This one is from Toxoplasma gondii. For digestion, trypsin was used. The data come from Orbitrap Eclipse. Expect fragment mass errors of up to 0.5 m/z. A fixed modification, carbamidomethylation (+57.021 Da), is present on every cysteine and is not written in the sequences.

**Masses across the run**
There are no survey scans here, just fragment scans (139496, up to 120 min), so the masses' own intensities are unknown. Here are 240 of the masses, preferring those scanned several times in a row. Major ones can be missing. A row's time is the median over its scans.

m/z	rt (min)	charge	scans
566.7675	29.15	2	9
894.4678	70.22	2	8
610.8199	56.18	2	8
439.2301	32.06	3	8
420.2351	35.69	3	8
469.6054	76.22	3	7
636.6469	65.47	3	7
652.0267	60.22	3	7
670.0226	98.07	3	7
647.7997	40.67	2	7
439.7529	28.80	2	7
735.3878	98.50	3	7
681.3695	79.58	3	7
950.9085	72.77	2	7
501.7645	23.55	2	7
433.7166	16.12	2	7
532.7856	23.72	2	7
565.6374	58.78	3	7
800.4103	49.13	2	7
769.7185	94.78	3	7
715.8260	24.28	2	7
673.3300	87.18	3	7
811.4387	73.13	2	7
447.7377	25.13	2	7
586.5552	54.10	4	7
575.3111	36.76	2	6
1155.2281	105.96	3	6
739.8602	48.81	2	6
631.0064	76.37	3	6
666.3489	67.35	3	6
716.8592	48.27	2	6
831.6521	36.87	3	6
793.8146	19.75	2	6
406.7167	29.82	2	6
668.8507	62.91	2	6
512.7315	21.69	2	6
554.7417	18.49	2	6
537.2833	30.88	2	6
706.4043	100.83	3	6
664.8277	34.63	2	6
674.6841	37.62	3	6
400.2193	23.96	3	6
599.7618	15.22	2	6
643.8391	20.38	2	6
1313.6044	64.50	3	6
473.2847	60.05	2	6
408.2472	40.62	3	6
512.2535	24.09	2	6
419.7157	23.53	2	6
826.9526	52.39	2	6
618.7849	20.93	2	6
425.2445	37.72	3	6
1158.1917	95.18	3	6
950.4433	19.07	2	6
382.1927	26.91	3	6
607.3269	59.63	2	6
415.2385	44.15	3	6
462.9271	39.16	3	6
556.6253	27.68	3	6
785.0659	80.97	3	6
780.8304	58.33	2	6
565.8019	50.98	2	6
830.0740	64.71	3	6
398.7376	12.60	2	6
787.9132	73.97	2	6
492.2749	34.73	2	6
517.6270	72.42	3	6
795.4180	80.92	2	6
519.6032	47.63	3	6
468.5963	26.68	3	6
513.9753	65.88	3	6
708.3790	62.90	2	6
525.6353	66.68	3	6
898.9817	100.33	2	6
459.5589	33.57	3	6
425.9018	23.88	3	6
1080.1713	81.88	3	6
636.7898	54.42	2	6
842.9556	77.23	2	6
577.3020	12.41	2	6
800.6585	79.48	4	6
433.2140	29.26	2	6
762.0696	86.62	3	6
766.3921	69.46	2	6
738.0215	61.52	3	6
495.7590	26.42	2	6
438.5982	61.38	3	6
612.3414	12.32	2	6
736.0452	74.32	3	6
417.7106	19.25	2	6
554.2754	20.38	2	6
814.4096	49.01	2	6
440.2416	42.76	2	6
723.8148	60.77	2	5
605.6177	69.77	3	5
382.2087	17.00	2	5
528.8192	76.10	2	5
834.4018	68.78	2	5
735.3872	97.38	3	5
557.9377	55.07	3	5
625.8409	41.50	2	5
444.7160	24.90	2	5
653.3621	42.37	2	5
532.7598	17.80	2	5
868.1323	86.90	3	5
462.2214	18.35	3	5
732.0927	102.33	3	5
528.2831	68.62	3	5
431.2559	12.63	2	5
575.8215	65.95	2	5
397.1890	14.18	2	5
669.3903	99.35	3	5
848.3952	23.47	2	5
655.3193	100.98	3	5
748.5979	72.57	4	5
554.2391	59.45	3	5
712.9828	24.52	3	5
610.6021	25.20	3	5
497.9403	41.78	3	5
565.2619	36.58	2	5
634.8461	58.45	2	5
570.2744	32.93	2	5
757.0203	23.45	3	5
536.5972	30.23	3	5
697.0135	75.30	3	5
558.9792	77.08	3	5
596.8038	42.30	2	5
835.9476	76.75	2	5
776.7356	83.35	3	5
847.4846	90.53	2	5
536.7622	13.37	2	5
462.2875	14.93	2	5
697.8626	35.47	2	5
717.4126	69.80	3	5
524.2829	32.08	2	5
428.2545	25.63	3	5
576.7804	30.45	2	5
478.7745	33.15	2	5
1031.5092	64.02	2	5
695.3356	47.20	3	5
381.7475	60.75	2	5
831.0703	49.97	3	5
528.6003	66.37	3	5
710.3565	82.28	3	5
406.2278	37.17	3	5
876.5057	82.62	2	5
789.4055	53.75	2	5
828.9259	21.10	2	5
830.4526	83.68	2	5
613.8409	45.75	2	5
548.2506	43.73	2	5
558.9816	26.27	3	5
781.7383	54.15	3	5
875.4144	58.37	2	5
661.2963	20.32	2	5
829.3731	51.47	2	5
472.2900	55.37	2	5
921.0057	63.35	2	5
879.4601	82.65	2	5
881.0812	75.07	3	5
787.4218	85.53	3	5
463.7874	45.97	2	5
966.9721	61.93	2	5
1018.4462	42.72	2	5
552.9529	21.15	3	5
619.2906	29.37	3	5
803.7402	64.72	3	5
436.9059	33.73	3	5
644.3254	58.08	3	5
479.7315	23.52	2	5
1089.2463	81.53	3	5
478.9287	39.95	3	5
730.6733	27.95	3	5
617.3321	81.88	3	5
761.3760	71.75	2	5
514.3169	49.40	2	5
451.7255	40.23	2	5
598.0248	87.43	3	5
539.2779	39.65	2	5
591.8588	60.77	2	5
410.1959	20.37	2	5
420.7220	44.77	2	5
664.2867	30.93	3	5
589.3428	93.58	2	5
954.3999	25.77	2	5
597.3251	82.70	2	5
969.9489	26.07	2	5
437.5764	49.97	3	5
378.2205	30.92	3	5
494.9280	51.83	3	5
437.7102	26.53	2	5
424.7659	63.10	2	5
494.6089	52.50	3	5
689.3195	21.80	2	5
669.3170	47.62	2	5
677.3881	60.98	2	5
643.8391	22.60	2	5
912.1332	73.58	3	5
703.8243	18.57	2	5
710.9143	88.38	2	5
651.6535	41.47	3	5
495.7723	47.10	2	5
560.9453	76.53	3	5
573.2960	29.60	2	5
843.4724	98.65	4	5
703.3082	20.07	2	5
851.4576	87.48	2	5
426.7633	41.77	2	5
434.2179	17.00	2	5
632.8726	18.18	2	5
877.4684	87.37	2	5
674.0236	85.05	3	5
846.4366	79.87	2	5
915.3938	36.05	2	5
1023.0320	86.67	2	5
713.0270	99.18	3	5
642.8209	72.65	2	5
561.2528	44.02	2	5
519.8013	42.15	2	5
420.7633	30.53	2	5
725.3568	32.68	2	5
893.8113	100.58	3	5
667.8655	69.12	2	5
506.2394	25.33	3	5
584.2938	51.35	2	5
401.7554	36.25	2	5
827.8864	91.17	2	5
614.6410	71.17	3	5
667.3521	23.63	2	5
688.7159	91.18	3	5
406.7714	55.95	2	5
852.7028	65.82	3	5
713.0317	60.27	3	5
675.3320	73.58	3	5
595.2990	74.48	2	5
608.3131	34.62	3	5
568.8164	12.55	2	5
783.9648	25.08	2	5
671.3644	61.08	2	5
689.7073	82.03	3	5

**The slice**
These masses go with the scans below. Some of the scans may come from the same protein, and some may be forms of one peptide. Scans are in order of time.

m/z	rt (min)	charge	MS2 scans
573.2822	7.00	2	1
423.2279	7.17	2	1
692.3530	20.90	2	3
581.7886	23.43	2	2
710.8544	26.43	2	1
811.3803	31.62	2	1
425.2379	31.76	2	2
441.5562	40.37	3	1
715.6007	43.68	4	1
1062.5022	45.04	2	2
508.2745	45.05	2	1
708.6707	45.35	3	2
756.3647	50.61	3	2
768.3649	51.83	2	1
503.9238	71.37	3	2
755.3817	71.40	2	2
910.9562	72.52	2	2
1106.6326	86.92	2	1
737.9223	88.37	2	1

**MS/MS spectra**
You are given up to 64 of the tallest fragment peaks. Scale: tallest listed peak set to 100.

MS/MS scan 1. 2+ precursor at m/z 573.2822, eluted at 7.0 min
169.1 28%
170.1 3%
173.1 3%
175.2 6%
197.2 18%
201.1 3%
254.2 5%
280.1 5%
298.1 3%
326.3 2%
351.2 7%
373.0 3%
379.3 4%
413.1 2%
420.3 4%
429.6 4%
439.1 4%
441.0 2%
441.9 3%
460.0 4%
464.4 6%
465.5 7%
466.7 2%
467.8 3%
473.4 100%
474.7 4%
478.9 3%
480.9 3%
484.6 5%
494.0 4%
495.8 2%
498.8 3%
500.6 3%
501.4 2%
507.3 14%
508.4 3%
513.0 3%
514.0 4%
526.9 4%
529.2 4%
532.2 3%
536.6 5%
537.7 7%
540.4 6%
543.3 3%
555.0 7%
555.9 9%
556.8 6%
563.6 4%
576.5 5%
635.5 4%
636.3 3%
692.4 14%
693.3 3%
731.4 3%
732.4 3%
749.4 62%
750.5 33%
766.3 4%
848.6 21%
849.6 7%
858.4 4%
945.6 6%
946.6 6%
Ion assignments:
175.2  y1 +R
420.3  y4 +SSA
507.3  y5 +S
635.5  y6 +Q
692.4  y7 +G
749.4  y8 +G
848.6  y9 +V
945.6  y10 +P
473.4  y10++
201.1  b2 +EA
731.4  y8-H2O
732.4  y8-NH3
280.1  b3-H2O
379.3  b4-H2O
508.4  y5 iso1
693.3  y7 iso1
750.5  y8 iso1
849.6  y9 iso1
Proposed sequence: EAPVGGQSSSAR, very strong

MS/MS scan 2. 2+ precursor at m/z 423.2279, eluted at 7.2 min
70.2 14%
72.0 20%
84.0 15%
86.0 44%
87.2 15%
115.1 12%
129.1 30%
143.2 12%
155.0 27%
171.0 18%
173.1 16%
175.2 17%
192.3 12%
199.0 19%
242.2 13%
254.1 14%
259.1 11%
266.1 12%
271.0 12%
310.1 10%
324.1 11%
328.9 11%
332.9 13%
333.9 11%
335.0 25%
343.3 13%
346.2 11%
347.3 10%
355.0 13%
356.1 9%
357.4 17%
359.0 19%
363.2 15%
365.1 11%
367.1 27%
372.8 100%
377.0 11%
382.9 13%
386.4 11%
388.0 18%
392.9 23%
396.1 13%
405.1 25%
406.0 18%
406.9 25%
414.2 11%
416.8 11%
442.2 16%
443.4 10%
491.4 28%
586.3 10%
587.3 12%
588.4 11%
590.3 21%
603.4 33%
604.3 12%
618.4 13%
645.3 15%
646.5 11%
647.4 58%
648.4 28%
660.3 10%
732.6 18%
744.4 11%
Ion assignments:
175.2  y1 +R
363.2  y3 +TS
491.4  y4 +Q
590.3  y5 +V
647.4  y6 +G
744.4  y7 +P
372.8  y7++
199.0  b2 +TP
171.0  a2
414.2  p-H2O++
70.2  Imm-P
72.0  Imm-V
648.4  y6 iso1
Proposed sequence: TPGVQTSR, strong

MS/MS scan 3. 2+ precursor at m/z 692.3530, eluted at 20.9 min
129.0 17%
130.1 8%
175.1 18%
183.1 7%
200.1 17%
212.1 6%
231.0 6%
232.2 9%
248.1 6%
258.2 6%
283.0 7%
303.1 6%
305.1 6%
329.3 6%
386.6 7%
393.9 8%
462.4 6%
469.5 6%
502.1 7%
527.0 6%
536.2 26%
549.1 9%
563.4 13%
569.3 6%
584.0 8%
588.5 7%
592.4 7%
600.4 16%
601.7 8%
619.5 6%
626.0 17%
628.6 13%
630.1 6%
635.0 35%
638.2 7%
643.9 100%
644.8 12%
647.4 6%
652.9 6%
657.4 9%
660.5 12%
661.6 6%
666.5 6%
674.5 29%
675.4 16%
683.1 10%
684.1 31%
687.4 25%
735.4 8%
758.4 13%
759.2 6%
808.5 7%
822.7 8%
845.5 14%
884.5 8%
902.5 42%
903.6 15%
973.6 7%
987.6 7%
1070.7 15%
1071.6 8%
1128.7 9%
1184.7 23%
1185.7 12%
Ion assignments:
175.1  y1 +R
232.2  y2 +G
303.1  y3 +A
600.4  y6 +PSL
687.4  y7 +S
758.4  y8 +A
845.5  y9 +S
902.5  y10 +G
973.6  y11 +A
1070.7  y12 +P
1184.7  y14 +GG
200.1  b2 +AQ
884.5  y10-H2O
183.1  b2-NH3
759.2  y8 iso1
903.6  y10 iso1
1071.6  y12 iso1
1185.7  y14 iso1
Proposed sequence: AQGGPAGSASPSLAGR, very strong

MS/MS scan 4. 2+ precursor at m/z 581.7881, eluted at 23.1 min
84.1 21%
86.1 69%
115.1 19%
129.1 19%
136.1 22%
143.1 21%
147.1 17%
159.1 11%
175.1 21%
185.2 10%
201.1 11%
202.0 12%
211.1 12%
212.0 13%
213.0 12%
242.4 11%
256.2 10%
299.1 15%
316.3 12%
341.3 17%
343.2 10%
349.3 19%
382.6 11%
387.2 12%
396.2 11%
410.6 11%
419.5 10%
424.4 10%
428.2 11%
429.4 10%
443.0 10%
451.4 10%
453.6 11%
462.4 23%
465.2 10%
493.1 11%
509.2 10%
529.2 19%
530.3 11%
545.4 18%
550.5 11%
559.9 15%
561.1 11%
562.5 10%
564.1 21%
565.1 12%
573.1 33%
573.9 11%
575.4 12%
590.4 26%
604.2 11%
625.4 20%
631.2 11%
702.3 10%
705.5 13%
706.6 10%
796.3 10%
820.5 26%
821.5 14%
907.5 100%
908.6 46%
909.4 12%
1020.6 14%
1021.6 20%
Ion assignments:
175.1  y1 +R
349.3  y3 +SS
462.4  y4 +L
590.4  y5 +Q
705.5  y6 +D
820.5  y7 +D
907.5  y8 +S
1020.6  y9 +L
143.1  b2 +AA
256.2  b3 +L
343.2  b4 +S
115.1  a2
573.1  p-H2O++
86.1  Imm-L/I
821.5  y7 iso1
908.6  y8 iso1
Proposed sequence: AALSDDQLSSR, very strong

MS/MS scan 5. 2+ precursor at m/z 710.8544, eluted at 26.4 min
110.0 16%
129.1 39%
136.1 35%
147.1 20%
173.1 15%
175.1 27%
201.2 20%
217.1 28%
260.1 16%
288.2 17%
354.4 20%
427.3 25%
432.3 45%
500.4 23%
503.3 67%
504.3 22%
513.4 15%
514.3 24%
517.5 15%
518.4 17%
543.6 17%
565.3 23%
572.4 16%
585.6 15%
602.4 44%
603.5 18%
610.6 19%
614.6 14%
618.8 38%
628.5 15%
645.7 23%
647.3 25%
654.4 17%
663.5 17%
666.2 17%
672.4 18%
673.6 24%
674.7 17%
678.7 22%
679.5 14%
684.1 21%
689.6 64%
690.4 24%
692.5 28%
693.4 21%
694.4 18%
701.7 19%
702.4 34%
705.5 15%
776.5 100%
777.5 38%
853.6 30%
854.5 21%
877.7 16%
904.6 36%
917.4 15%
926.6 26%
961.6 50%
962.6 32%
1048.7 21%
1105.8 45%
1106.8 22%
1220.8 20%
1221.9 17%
Ion assignments:
175.1  y1 +R
432.3  y4 +GSL
503.3  y5 +A
602.4  y6 +V
689.6  y7 +S
776.5  y8 +S
904.6  y9 +Q
961.6  y10 +G
1048.7  y11 +S
1105.8  y12 +G
654.4  y14++ +SD
201.2  b2 +LS
672.4  y7-NH3
173.1  a2
288.2  a3 or y2
504.3  y5 iso1
603.5  y6 iso1
690.4  y7 iso1
777.5  y8 iso1
962.6  y10 iso1
1106.8  y12 iso1
Proposed sequence: LSDGSGQSSVAGSLR, very strong

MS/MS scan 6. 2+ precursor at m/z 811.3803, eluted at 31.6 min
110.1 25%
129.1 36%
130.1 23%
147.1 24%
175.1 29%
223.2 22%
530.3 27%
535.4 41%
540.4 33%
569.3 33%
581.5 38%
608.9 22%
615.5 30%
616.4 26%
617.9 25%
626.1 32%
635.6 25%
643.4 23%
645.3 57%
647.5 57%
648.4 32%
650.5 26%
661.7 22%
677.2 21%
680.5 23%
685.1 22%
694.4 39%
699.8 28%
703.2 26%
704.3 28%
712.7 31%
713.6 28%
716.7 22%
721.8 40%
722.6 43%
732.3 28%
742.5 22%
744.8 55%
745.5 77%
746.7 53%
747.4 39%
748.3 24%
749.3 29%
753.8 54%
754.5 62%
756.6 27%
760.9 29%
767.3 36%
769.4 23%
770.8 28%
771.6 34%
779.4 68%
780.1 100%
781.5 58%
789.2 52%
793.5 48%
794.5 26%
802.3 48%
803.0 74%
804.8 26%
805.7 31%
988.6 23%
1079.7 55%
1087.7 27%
Ion assignments:
147.1  y1 +K
535.4  y5
781.5  y7 +FV
647.5  y11++
581.5  b5
694.4  b6 +I
988.6  b8 +M(ox)F
1087.7  b9 +V
608.9  b10++ +E
129.1  y1-H2O
677.2  b6-NH3
703.2  b12++ or y12-H2O++
802.3  p-H2O++
110.1  Imm-H
Proposed sequence: AQEHDIM(ox)FVETSAK, very strong

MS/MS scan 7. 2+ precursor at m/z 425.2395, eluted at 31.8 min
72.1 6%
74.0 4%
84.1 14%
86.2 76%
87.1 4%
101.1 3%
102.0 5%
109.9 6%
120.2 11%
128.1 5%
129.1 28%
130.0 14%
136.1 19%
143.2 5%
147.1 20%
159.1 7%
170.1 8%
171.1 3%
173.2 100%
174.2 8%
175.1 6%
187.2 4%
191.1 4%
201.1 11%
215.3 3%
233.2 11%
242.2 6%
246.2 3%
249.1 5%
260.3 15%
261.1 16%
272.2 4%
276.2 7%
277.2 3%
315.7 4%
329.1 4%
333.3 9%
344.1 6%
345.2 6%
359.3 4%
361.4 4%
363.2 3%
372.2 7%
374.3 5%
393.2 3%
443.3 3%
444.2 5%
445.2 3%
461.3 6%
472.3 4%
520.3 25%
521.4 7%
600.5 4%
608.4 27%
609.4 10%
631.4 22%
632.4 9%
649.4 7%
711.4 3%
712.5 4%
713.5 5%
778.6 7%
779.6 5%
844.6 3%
Ion assignments: -
Proposed sequence: none found

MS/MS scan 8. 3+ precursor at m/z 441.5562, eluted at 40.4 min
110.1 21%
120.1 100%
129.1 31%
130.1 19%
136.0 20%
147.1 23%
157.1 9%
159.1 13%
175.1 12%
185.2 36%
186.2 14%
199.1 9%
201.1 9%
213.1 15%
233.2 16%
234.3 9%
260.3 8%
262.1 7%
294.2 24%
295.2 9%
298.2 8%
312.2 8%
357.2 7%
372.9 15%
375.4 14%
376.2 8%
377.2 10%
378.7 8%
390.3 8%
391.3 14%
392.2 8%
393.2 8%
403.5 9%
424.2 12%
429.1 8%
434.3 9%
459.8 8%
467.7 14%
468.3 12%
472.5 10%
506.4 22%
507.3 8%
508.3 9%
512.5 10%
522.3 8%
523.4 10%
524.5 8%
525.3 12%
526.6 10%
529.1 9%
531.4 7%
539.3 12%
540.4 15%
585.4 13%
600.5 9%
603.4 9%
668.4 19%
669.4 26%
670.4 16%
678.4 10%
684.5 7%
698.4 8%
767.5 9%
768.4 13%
Ion assignments: -
Proposed sequence: unassigned

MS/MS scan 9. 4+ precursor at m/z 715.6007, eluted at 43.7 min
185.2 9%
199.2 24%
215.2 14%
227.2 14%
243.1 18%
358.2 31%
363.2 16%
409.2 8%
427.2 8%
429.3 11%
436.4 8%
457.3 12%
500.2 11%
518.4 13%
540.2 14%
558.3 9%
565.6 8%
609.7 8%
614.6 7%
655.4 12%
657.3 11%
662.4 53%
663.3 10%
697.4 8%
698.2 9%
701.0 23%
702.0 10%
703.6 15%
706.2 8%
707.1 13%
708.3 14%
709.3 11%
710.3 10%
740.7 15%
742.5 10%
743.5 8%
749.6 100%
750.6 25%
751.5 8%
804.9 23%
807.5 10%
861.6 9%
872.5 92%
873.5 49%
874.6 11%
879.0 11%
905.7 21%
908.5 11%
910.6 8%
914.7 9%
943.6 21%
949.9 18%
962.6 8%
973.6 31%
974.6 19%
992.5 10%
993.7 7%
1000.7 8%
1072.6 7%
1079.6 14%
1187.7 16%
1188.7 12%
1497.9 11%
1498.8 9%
Ion assignments:
518.4  y4
655.4  y5 +H
742.5  y6 +S
992.5  y8 +SY
1079.6  y9 +S
657.3  y11++ +SF
701.0  y12++ +S
1497.9  y13 +P
749.6  y13++
949.9  y18++
227.2  b2 +LL
861.6  b9
962.6  b10 +T
436.4  b5-H2O
1072.6  b12-H2O
199.2  a2 or b4++
905.7  y7 or y17-NH3++
993.7  y8 iso1
1498.8  y13 iso1
Proposed sequence: LLGLGHQAATAGGSQPSSFSSYSHSQQR, very strong

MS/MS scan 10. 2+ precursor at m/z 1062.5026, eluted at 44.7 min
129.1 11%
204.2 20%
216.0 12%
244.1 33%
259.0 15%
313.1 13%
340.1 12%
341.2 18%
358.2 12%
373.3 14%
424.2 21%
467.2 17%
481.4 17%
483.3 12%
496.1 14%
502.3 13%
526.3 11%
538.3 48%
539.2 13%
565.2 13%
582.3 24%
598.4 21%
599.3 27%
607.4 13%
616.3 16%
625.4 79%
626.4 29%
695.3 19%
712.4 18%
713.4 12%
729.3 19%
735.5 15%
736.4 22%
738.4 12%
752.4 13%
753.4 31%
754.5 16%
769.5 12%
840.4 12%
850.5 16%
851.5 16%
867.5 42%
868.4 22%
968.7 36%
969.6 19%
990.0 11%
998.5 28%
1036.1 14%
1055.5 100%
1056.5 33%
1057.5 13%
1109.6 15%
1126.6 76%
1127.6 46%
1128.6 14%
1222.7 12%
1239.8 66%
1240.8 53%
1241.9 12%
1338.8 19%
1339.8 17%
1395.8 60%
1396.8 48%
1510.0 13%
Ion assignments:
204.2  y2 +GK
424.2  y4 +GY
481.4  y5 +G
538.3  y6 +G
625.4  y7 +S
753.4  y8 +Q
867.5  y9 +N
968.7  y10 +T
1055.5  y11 +S
1126.6  y12 +A
1239.8  y13 +L
1338.8  y14 +V
1395.8  y15 +G
840.4  y18++ +GNL
244.1  b2 +NE
358.2  b3 +N
502.3  b5 +SG
616.3  b6 +N
729.3  b7 +L
998.5  b10 +GVL
129.1  y1-H2O
607.4  y7-H2O
735.5  y8-H2O
736.4  y8-NH3
850.5  y9-NH3
1109.6  y12-NH3
340.1  b3-H2O
341.2  b3-NH3
598.4  b6-H2O
599.3  b6-NH3
712.4  b7-NH3
769.5  b8-NH3
216.0  a2
539.2  y6 iso1
626.4  y7 iso1
754.5  y8 iso1
969.6  y10 iso1
1056.5  y11 iso1
1127.6  y12 iso1
1240.8  y13 iso1
1339.8  y14 iso1
1396.8  y15 iso1
Proposed sequence: NENSGNLGVLASTNQSGGGYGK, very strong

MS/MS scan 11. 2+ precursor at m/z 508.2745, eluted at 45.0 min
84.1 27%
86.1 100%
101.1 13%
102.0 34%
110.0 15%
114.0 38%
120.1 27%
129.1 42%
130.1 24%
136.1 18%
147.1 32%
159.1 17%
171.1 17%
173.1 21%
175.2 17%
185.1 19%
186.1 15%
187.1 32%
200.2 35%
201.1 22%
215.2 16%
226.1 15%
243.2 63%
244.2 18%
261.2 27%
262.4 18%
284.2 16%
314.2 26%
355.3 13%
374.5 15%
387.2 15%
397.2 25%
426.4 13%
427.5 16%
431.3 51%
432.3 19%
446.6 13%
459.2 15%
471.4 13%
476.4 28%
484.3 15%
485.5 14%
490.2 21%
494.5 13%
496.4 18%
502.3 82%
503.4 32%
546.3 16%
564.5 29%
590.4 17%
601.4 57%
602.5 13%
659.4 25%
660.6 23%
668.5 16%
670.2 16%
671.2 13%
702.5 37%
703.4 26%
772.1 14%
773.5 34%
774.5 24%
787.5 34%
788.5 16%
Ion assignments:
147.1  y1 +K
261.2  y2 +N
431.3  y4 +GL
502.3  y5 +A
601.4  y6 +V
702.5  y7 +T
773.5  y8 +A
114.0  b1 +(ac)-A
243.2  b2 +E
314.2  b3 +A
129.1  y1-H2O
397.2  b4-H2O
496.4  b5-H2O
215.2  a2
387.2  a4
432.3  y4 iso1
503.4  y5 iso1
602.5  y6 iso1
Proposed sequence: (ac)-AEATVAGLNK, very strong

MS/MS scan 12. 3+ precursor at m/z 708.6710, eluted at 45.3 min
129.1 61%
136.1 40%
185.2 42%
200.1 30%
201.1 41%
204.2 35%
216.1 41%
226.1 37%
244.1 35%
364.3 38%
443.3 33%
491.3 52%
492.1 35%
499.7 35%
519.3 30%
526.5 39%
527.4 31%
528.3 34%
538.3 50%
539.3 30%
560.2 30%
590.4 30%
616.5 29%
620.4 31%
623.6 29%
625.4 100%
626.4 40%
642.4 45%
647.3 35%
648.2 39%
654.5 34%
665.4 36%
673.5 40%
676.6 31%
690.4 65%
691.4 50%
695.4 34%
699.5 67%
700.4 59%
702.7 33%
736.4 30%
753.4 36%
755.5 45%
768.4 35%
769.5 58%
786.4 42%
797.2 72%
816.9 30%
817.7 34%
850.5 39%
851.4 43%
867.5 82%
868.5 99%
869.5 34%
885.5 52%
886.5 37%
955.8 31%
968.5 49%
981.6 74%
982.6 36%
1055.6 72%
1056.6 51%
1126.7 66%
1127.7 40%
The same neutral mass as scan 10, in a different charge state. The peaks in common include that scan's y2, y6, y7, y8, y9, y10, y11 and y12.
Ion assignments:
204.2  y2 +GK
538.3  y6
625.4  y7 +S
753.4  y8 +Q
867.5  y9 +N
968.5  y10 +T
1055.6  y11 +S
528.3  y11++
1126.7  y12 +A
620.4  y13++ +L
244.1  b2 +NE
786.4  b8
885.5  b9 +V
136.1  Imm-Y
626.4  y7 iso1
886.5  b9 iso1
1056.6  y11 iso1
1127.7  y12 iso1
Proposed sequence: NENSGNLGVLASTNQSGGGYGK, very strong

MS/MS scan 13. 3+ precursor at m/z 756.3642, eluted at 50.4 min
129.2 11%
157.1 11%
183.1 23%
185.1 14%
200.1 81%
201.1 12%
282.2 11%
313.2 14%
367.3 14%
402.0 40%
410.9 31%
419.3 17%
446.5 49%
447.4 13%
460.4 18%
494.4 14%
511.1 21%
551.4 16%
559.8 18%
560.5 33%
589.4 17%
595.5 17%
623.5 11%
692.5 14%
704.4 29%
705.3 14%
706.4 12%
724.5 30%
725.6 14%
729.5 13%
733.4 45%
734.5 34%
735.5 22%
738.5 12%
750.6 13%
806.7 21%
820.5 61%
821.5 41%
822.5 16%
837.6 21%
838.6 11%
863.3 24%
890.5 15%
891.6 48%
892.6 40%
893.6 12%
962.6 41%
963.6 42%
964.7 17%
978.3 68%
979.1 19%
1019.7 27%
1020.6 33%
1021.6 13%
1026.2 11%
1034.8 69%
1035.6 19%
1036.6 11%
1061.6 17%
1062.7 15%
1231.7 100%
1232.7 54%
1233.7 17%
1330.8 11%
Ion assignments:
460.4  y4
589.4  y5 +E
704.4  y6 +D
890.5  y8 +SV
1019.7  y9 +E
1231.7  y11 +PD
1330.8  y12 +V
806.7  y15++ +GSH
863.3  y16++ +L
978.3  y18++ +TE
1034.8  y19++ +I
200.1  b2 +AQ
313.2  b3 +I
183.1  b2-NH3
157.1  y1-H2O or b3++
750.6  p-H2O+++
705.3  y6 iso1
1232.7  y11 iso1
Proposed sequence: AQITELGSHVPDESVDETPSR, very strong

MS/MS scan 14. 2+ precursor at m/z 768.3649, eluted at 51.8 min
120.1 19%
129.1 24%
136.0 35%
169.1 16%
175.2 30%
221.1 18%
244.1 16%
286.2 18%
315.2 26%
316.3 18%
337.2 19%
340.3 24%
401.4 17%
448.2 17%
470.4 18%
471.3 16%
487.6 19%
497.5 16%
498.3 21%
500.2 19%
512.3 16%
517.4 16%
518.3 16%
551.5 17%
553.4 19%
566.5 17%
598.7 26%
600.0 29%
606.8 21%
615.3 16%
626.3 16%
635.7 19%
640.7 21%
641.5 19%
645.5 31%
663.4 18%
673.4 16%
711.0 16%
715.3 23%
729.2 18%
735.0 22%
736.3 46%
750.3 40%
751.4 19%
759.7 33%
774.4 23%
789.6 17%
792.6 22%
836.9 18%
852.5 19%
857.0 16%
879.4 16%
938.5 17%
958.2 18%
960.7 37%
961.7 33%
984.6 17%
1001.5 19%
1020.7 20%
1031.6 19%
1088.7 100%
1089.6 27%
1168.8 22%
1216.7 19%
Ion assignments:
175.2  y1 +R
517.4  y5
645.5  y6 +Q
774.4  y7 +E
960.7  y8 +W
1031.6  y9 +A
1088.7  y10 +G
1216.7  y11 +Q
221.1  b2 +YG
448.2  b4 +VQ
1001.5  b9-H2O
759.7  p-H2O++
1089.6  y10 iso1
Proposed sequence: YGVQGAWEQAEAAR, very strong

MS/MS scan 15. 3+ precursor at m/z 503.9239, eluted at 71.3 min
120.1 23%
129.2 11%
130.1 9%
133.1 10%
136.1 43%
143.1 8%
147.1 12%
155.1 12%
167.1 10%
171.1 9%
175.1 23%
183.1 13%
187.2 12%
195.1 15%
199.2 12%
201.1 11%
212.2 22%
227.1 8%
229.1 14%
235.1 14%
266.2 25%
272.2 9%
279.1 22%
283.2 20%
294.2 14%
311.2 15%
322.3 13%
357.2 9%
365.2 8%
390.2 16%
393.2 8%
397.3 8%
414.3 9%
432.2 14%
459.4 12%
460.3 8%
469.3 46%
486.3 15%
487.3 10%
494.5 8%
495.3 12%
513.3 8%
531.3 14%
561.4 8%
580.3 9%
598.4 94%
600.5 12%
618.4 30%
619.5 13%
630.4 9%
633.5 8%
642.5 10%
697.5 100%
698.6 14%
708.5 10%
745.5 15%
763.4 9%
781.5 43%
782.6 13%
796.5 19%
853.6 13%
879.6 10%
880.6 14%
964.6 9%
Ion assignments:
390.2  y3 +TNR
618.4  y5 +DI
781.5  y6 +Y
880.6  y7 +V
697.5  y13++
432.2  b5
531.3  b6 +V
630.4  b7 +V
365.2  b8++ +V
763.4  y6-H2O
414.3  b5-H2O
513.3  b6-H2O
495.3  b10-H2O++
175.1  y1 or a2
272.2  b3-H2O or y2-NH3
136.1  Imm-Y
619.5  y5 iso1
782.6  y6 iso1
Proposed sequence: DSSAAVVVYDITNR, very strong

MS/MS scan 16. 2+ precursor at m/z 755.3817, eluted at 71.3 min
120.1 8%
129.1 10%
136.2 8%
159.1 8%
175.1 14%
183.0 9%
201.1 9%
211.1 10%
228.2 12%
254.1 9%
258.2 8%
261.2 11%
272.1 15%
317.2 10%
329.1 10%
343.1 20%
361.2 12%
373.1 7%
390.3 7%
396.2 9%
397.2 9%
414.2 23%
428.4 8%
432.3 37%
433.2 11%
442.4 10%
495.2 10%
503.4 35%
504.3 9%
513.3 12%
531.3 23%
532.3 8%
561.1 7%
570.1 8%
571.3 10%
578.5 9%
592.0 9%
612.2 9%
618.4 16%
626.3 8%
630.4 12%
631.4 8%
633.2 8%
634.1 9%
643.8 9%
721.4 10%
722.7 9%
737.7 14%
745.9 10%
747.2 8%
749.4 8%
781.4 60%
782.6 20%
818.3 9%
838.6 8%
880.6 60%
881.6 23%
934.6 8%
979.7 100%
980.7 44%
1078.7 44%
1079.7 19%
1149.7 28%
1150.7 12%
Same neutral mass as scan 15, at another charge and at about the same time. Recurring here: that scan's b5, b6, b7, y3, y5, y6 and y7.
Ion assignments:
390.3  y3 +TNR
503.4  y4 +I
618.4  y5 +D
781.4  y6 +Y
880.6  y7 +V
979.7  y8 +V
1078.7  y9 +V
1149.7  y10 +A
361.2  b4
432.3  b5 +A
531.3  b6 +V
630.4  b7 +V
373.1  y3-NH3
272.1  b3-H2O
343.1  b4-H2O
414.2  b5-H2O
513.3  b6-H2O
175.1  a2 or y1
136.2  Imm-Y
433.2  b5 iso1
504.3  y4 iso1
532.3  b6 iso1
782.6  y6 iso1
881.6  y7 iso1
980.7  y8 iso1
1079.7  y9 iso1
1150.7  y10 iso1
Proposed sequence: DSSAAVVVYDITNR, very strong

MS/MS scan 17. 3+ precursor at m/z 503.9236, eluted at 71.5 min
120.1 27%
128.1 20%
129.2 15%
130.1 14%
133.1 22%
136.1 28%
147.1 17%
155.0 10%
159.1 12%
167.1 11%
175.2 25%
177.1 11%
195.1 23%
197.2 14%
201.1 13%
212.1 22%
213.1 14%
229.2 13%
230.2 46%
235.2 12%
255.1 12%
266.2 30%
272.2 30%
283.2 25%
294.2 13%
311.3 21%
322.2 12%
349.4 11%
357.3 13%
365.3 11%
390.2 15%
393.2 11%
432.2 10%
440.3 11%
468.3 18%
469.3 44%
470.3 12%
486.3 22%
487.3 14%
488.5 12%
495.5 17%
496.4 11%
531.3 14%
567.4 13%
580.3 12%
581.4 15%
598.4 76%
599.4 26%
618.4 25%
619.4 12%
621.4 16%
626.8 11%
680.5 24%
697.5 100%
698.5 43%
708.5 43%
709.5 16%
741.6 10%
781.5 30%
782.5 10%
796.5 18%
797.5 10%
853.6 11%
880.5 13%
Same neutral mass as scan 16, in a different charge state and at about the same time. Shared peaks include that scan's b5, b6, y3, y5, y6 and y7.
Ion assignments:
175.2  y1 +R
390.2  y3 +TN
618.4  y5 +DI
781.5  y6 +Y
880.5  y7 +V
432.2  b5
531.3  b6 +V
365.3  b8++ +VV
486.3  y4-NH3
272.2  b3-H2O or y2-NH3
136.1  Imm-Y
619.4  y5 iso1
782.5  y6 iso1
Proposed sequence: DSSAAVVVYDITNR, very strong

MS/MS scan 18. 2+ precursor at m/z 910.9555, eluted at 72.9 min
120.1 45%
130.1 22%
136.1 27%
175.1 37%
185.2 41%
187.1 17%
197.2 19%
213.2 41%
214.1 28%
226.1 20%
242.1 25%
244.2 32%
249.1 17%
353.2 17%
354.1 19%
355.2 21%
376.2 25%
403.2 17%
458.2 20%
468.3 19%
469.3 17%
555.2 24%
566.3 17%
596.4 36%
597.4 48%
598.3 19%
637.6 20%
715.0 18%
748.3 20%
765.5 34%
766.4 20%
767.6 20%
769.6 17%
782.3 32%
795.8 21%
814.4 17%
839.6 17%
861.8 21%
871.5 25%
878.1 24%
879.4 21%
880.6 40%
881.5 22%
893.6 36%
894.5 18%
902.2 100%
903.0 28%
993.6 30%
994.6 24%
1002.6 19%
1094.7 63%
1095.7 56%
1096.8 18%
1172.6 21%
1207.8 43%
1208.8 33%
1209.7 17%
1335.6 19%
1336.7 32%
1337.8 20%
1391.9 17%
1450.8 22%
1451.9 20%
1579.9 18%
Ion assignments:
175.1  y1 +R
403.2  y3 +LD
566.3  y4 +Y
637.6  y5 +A
765.5  y6 +Q
880.6  y7 +D
993.6  y8 +L
1094.7  y9 +T
1207.8  y10 +I
1336.7  y11 +E
1450.8  y12 +N
1579.9  y13 +E
242.1  b2 +QL
353.2  b3-H2O
354.1  b3-NH3
468.3  b4-NH3
596.4  b5-H2O
597.4  b5-NH3
902.2  p-H2O++
136.1  Imm-Y
598.3  b5-NH3 iso1
766.4  y6 iso1
881.5  y7 iso1
994.6  y8 iso1
1208.8  y10 iso1
1337.8  y11 iso1
1451.9  y12 iso1
Proposed sequence: QLENEITLDQAYLDR, very strong

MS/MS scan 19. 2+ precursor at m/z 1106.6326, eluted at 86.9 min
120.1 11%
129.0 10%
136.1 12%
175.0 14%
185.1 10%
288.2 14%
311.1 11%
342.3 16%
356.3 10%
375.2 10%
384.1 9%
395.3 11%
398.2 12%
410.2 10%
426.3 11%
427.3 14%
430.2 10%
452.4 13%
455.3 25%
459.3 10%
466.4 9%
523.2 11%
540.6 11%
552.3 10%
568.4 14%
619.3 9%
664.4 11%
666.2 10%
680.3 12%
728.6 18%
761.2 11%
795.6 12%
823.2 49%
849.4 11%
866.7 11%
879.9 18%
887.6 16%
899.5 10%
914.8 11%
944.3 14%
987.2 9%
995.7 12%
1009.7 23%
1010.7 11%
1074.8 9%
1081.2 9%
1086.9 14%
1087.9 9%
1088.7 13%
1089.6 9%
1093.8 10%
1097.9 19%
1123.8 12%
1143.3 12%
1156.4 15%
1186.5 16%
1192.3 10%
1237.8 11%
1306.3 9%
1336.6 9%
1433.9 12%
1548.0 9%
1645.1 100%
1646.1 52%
Ion assignments:
175.0  y1 +R
288.2  y2 +L
459.3  y5 +GGG
728.6  y8 +GIV
1009.7  y11 +PAL
1123.8  y12 +N
1237.8  y13 +N
1336.6  y14 +V
1433.9  y15 +P
1548.0  y17 +GG
1645.1  y18 +P
823.2  y18++
879.9  y19++ +L
185.1  b2 +AL
398.2  b5 +AAA
455.3  b6 +G
568.4  b7 +L
384.1  y4-H2O
427.3  a6
1097.9  p-H2O++
1010.7  y11 iso1
1646.1  y18 iso1
Proposed sequence: ALAAAGLPGGPVNNPALGIVGGGLR, very strong

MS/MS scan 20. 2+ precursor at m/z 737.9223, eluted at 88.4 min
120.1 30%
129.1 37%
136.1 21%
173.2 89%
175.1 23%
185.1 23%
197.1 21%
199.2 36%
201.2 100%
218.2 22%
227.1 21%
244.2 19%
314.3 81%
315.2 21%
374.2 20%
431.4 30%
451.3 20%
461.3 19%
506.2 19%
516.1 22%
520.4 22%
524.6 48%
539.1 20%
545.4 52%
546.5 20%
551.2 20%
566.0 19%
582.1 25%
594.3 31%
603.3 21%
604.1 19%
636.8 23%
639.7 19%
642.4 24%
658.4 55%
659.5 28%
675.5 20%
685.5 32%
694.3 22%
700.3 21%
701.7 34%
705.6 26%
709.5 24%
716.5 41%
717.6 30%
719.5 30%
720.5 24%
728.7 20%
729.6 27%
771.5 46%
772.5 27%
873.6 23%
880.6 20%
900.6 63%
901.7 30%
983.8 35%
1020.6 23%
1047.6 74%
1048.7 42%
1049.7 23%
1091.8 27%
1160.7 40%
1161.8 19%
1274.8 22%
Ion assignments:
218.2  y2 +AK
431.4  y4 +NV
545.4  y5 +N
658.4  y6 +I
771.5  y7 +L
900.6  y8 +E
1047.6  y9 +M(ox)
524.6  y9++
1160.7  y10 +I
201.2  b2 +TV
314.3  b3 +L
129.1  y1-H2O
685.5  b6-H2O
173.2  a2
728.7  p-H2O++
546.5  y5 iso1
659.5  y6 iso1
772.5  y7 iso1
901.7  y8 iso1
1048.7  y9 iso1
1161.8  y10 iso1
Proposed sequence: TVLIM(ox)ELINNVAK via the M+1 peak, strong / ENFLVLLAM(ox)LPAK, very weak
The fragments do not clearly separate these candidates.

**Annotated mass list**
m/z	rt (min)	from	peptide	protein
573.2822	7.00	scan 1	EAPVGGQSSSAR	Uncharacterized protein (S8F2W9)
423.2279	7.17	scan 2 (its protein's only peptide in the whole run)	TPGVQTSR	ATP-dependent RNA helicase (S8EW15) (rests on one peptide)
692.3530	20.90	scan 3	AQGGPAGSASPSLAGR	AP2XII8
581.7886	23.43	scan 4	AALSDDQLSSR	Transmembrane protein (S8EZB6)
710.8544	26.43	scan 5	LSDGSGQSSVAGSLR	Transmembrane protein (S8EZB6)
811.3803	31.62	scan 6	AQEHDIM(ox)FVETSAK	Rab6 (A0A125YYB7)
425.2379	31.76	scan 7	unknown	-
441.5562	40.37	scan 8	unknown	-
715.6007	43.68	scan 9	LLGLGHQAATAGGSQPSSFSSYSHSQQR	Uncharacterized protein (S8F2W9)
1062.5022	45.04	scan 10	NENSGNLGVLASTNQSGGGYGK	Uncharacterized protein (S8F2W9)
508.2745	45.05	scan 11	(ac)-AEATVAGLNK	Rab6 (A0A125YYB7)
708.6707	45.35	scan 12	NENSGNLGVLASTNQSGGGYGK	Uncharacterized protein (S8F2W9)
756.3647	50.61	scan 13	AQITELGSHVPDESVDETPSR	Transmembrane protein (S8EZB6)
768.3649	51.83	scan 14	YGVQGAWEQAEAAR	AP2XII8
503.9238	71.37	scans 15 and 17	DSSAAVVVYDITNR	Rab6 (A0A125YYB7)
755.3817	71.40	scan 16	DSSAAVVVYDITNR	Rab6 (A0A125YYB7)
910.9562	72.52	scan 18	QLENEITLDQAYLDR	Transmembrane protein (S8EZB6)
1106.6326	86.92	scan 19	ALAAAGLPGGPVNNPALGIVGGGLR	AP2XII8
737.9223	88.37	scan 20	TVLIM(ox)ELINNVAK via the M+1 peak	-

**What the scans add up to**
- Scans 1, 9, 10 and 12: 3 peptides of Uncharacterized protein (TGME49_230940, S8F2W9). These scans cover residues 1084-1123 and 1419-1440 of its 1523 residues.
- Scans 3, 14 and 19: 3 peptides of AP2 domain transcription factor AP2XII-8 (AP2XII8, S8ESC0). These scans cover residues 139-152, 484-508 and 1063-1078 of its 1679 residues.
- Scans 4, 5, 13 and 18: 4 peptides of Transmembrane protein (TGME49_215360, S8EZB6). These scans cover residues 109-123, 136-156 and 237-262 of its 391 residues.
- Scans 6, 11, 15, 16 and 17: 3 peptides of Rab6 (TGME49_310460, A0A125YYB7). These scans cover residues 2-11, 83-96 and 143-156 of its 209 residues.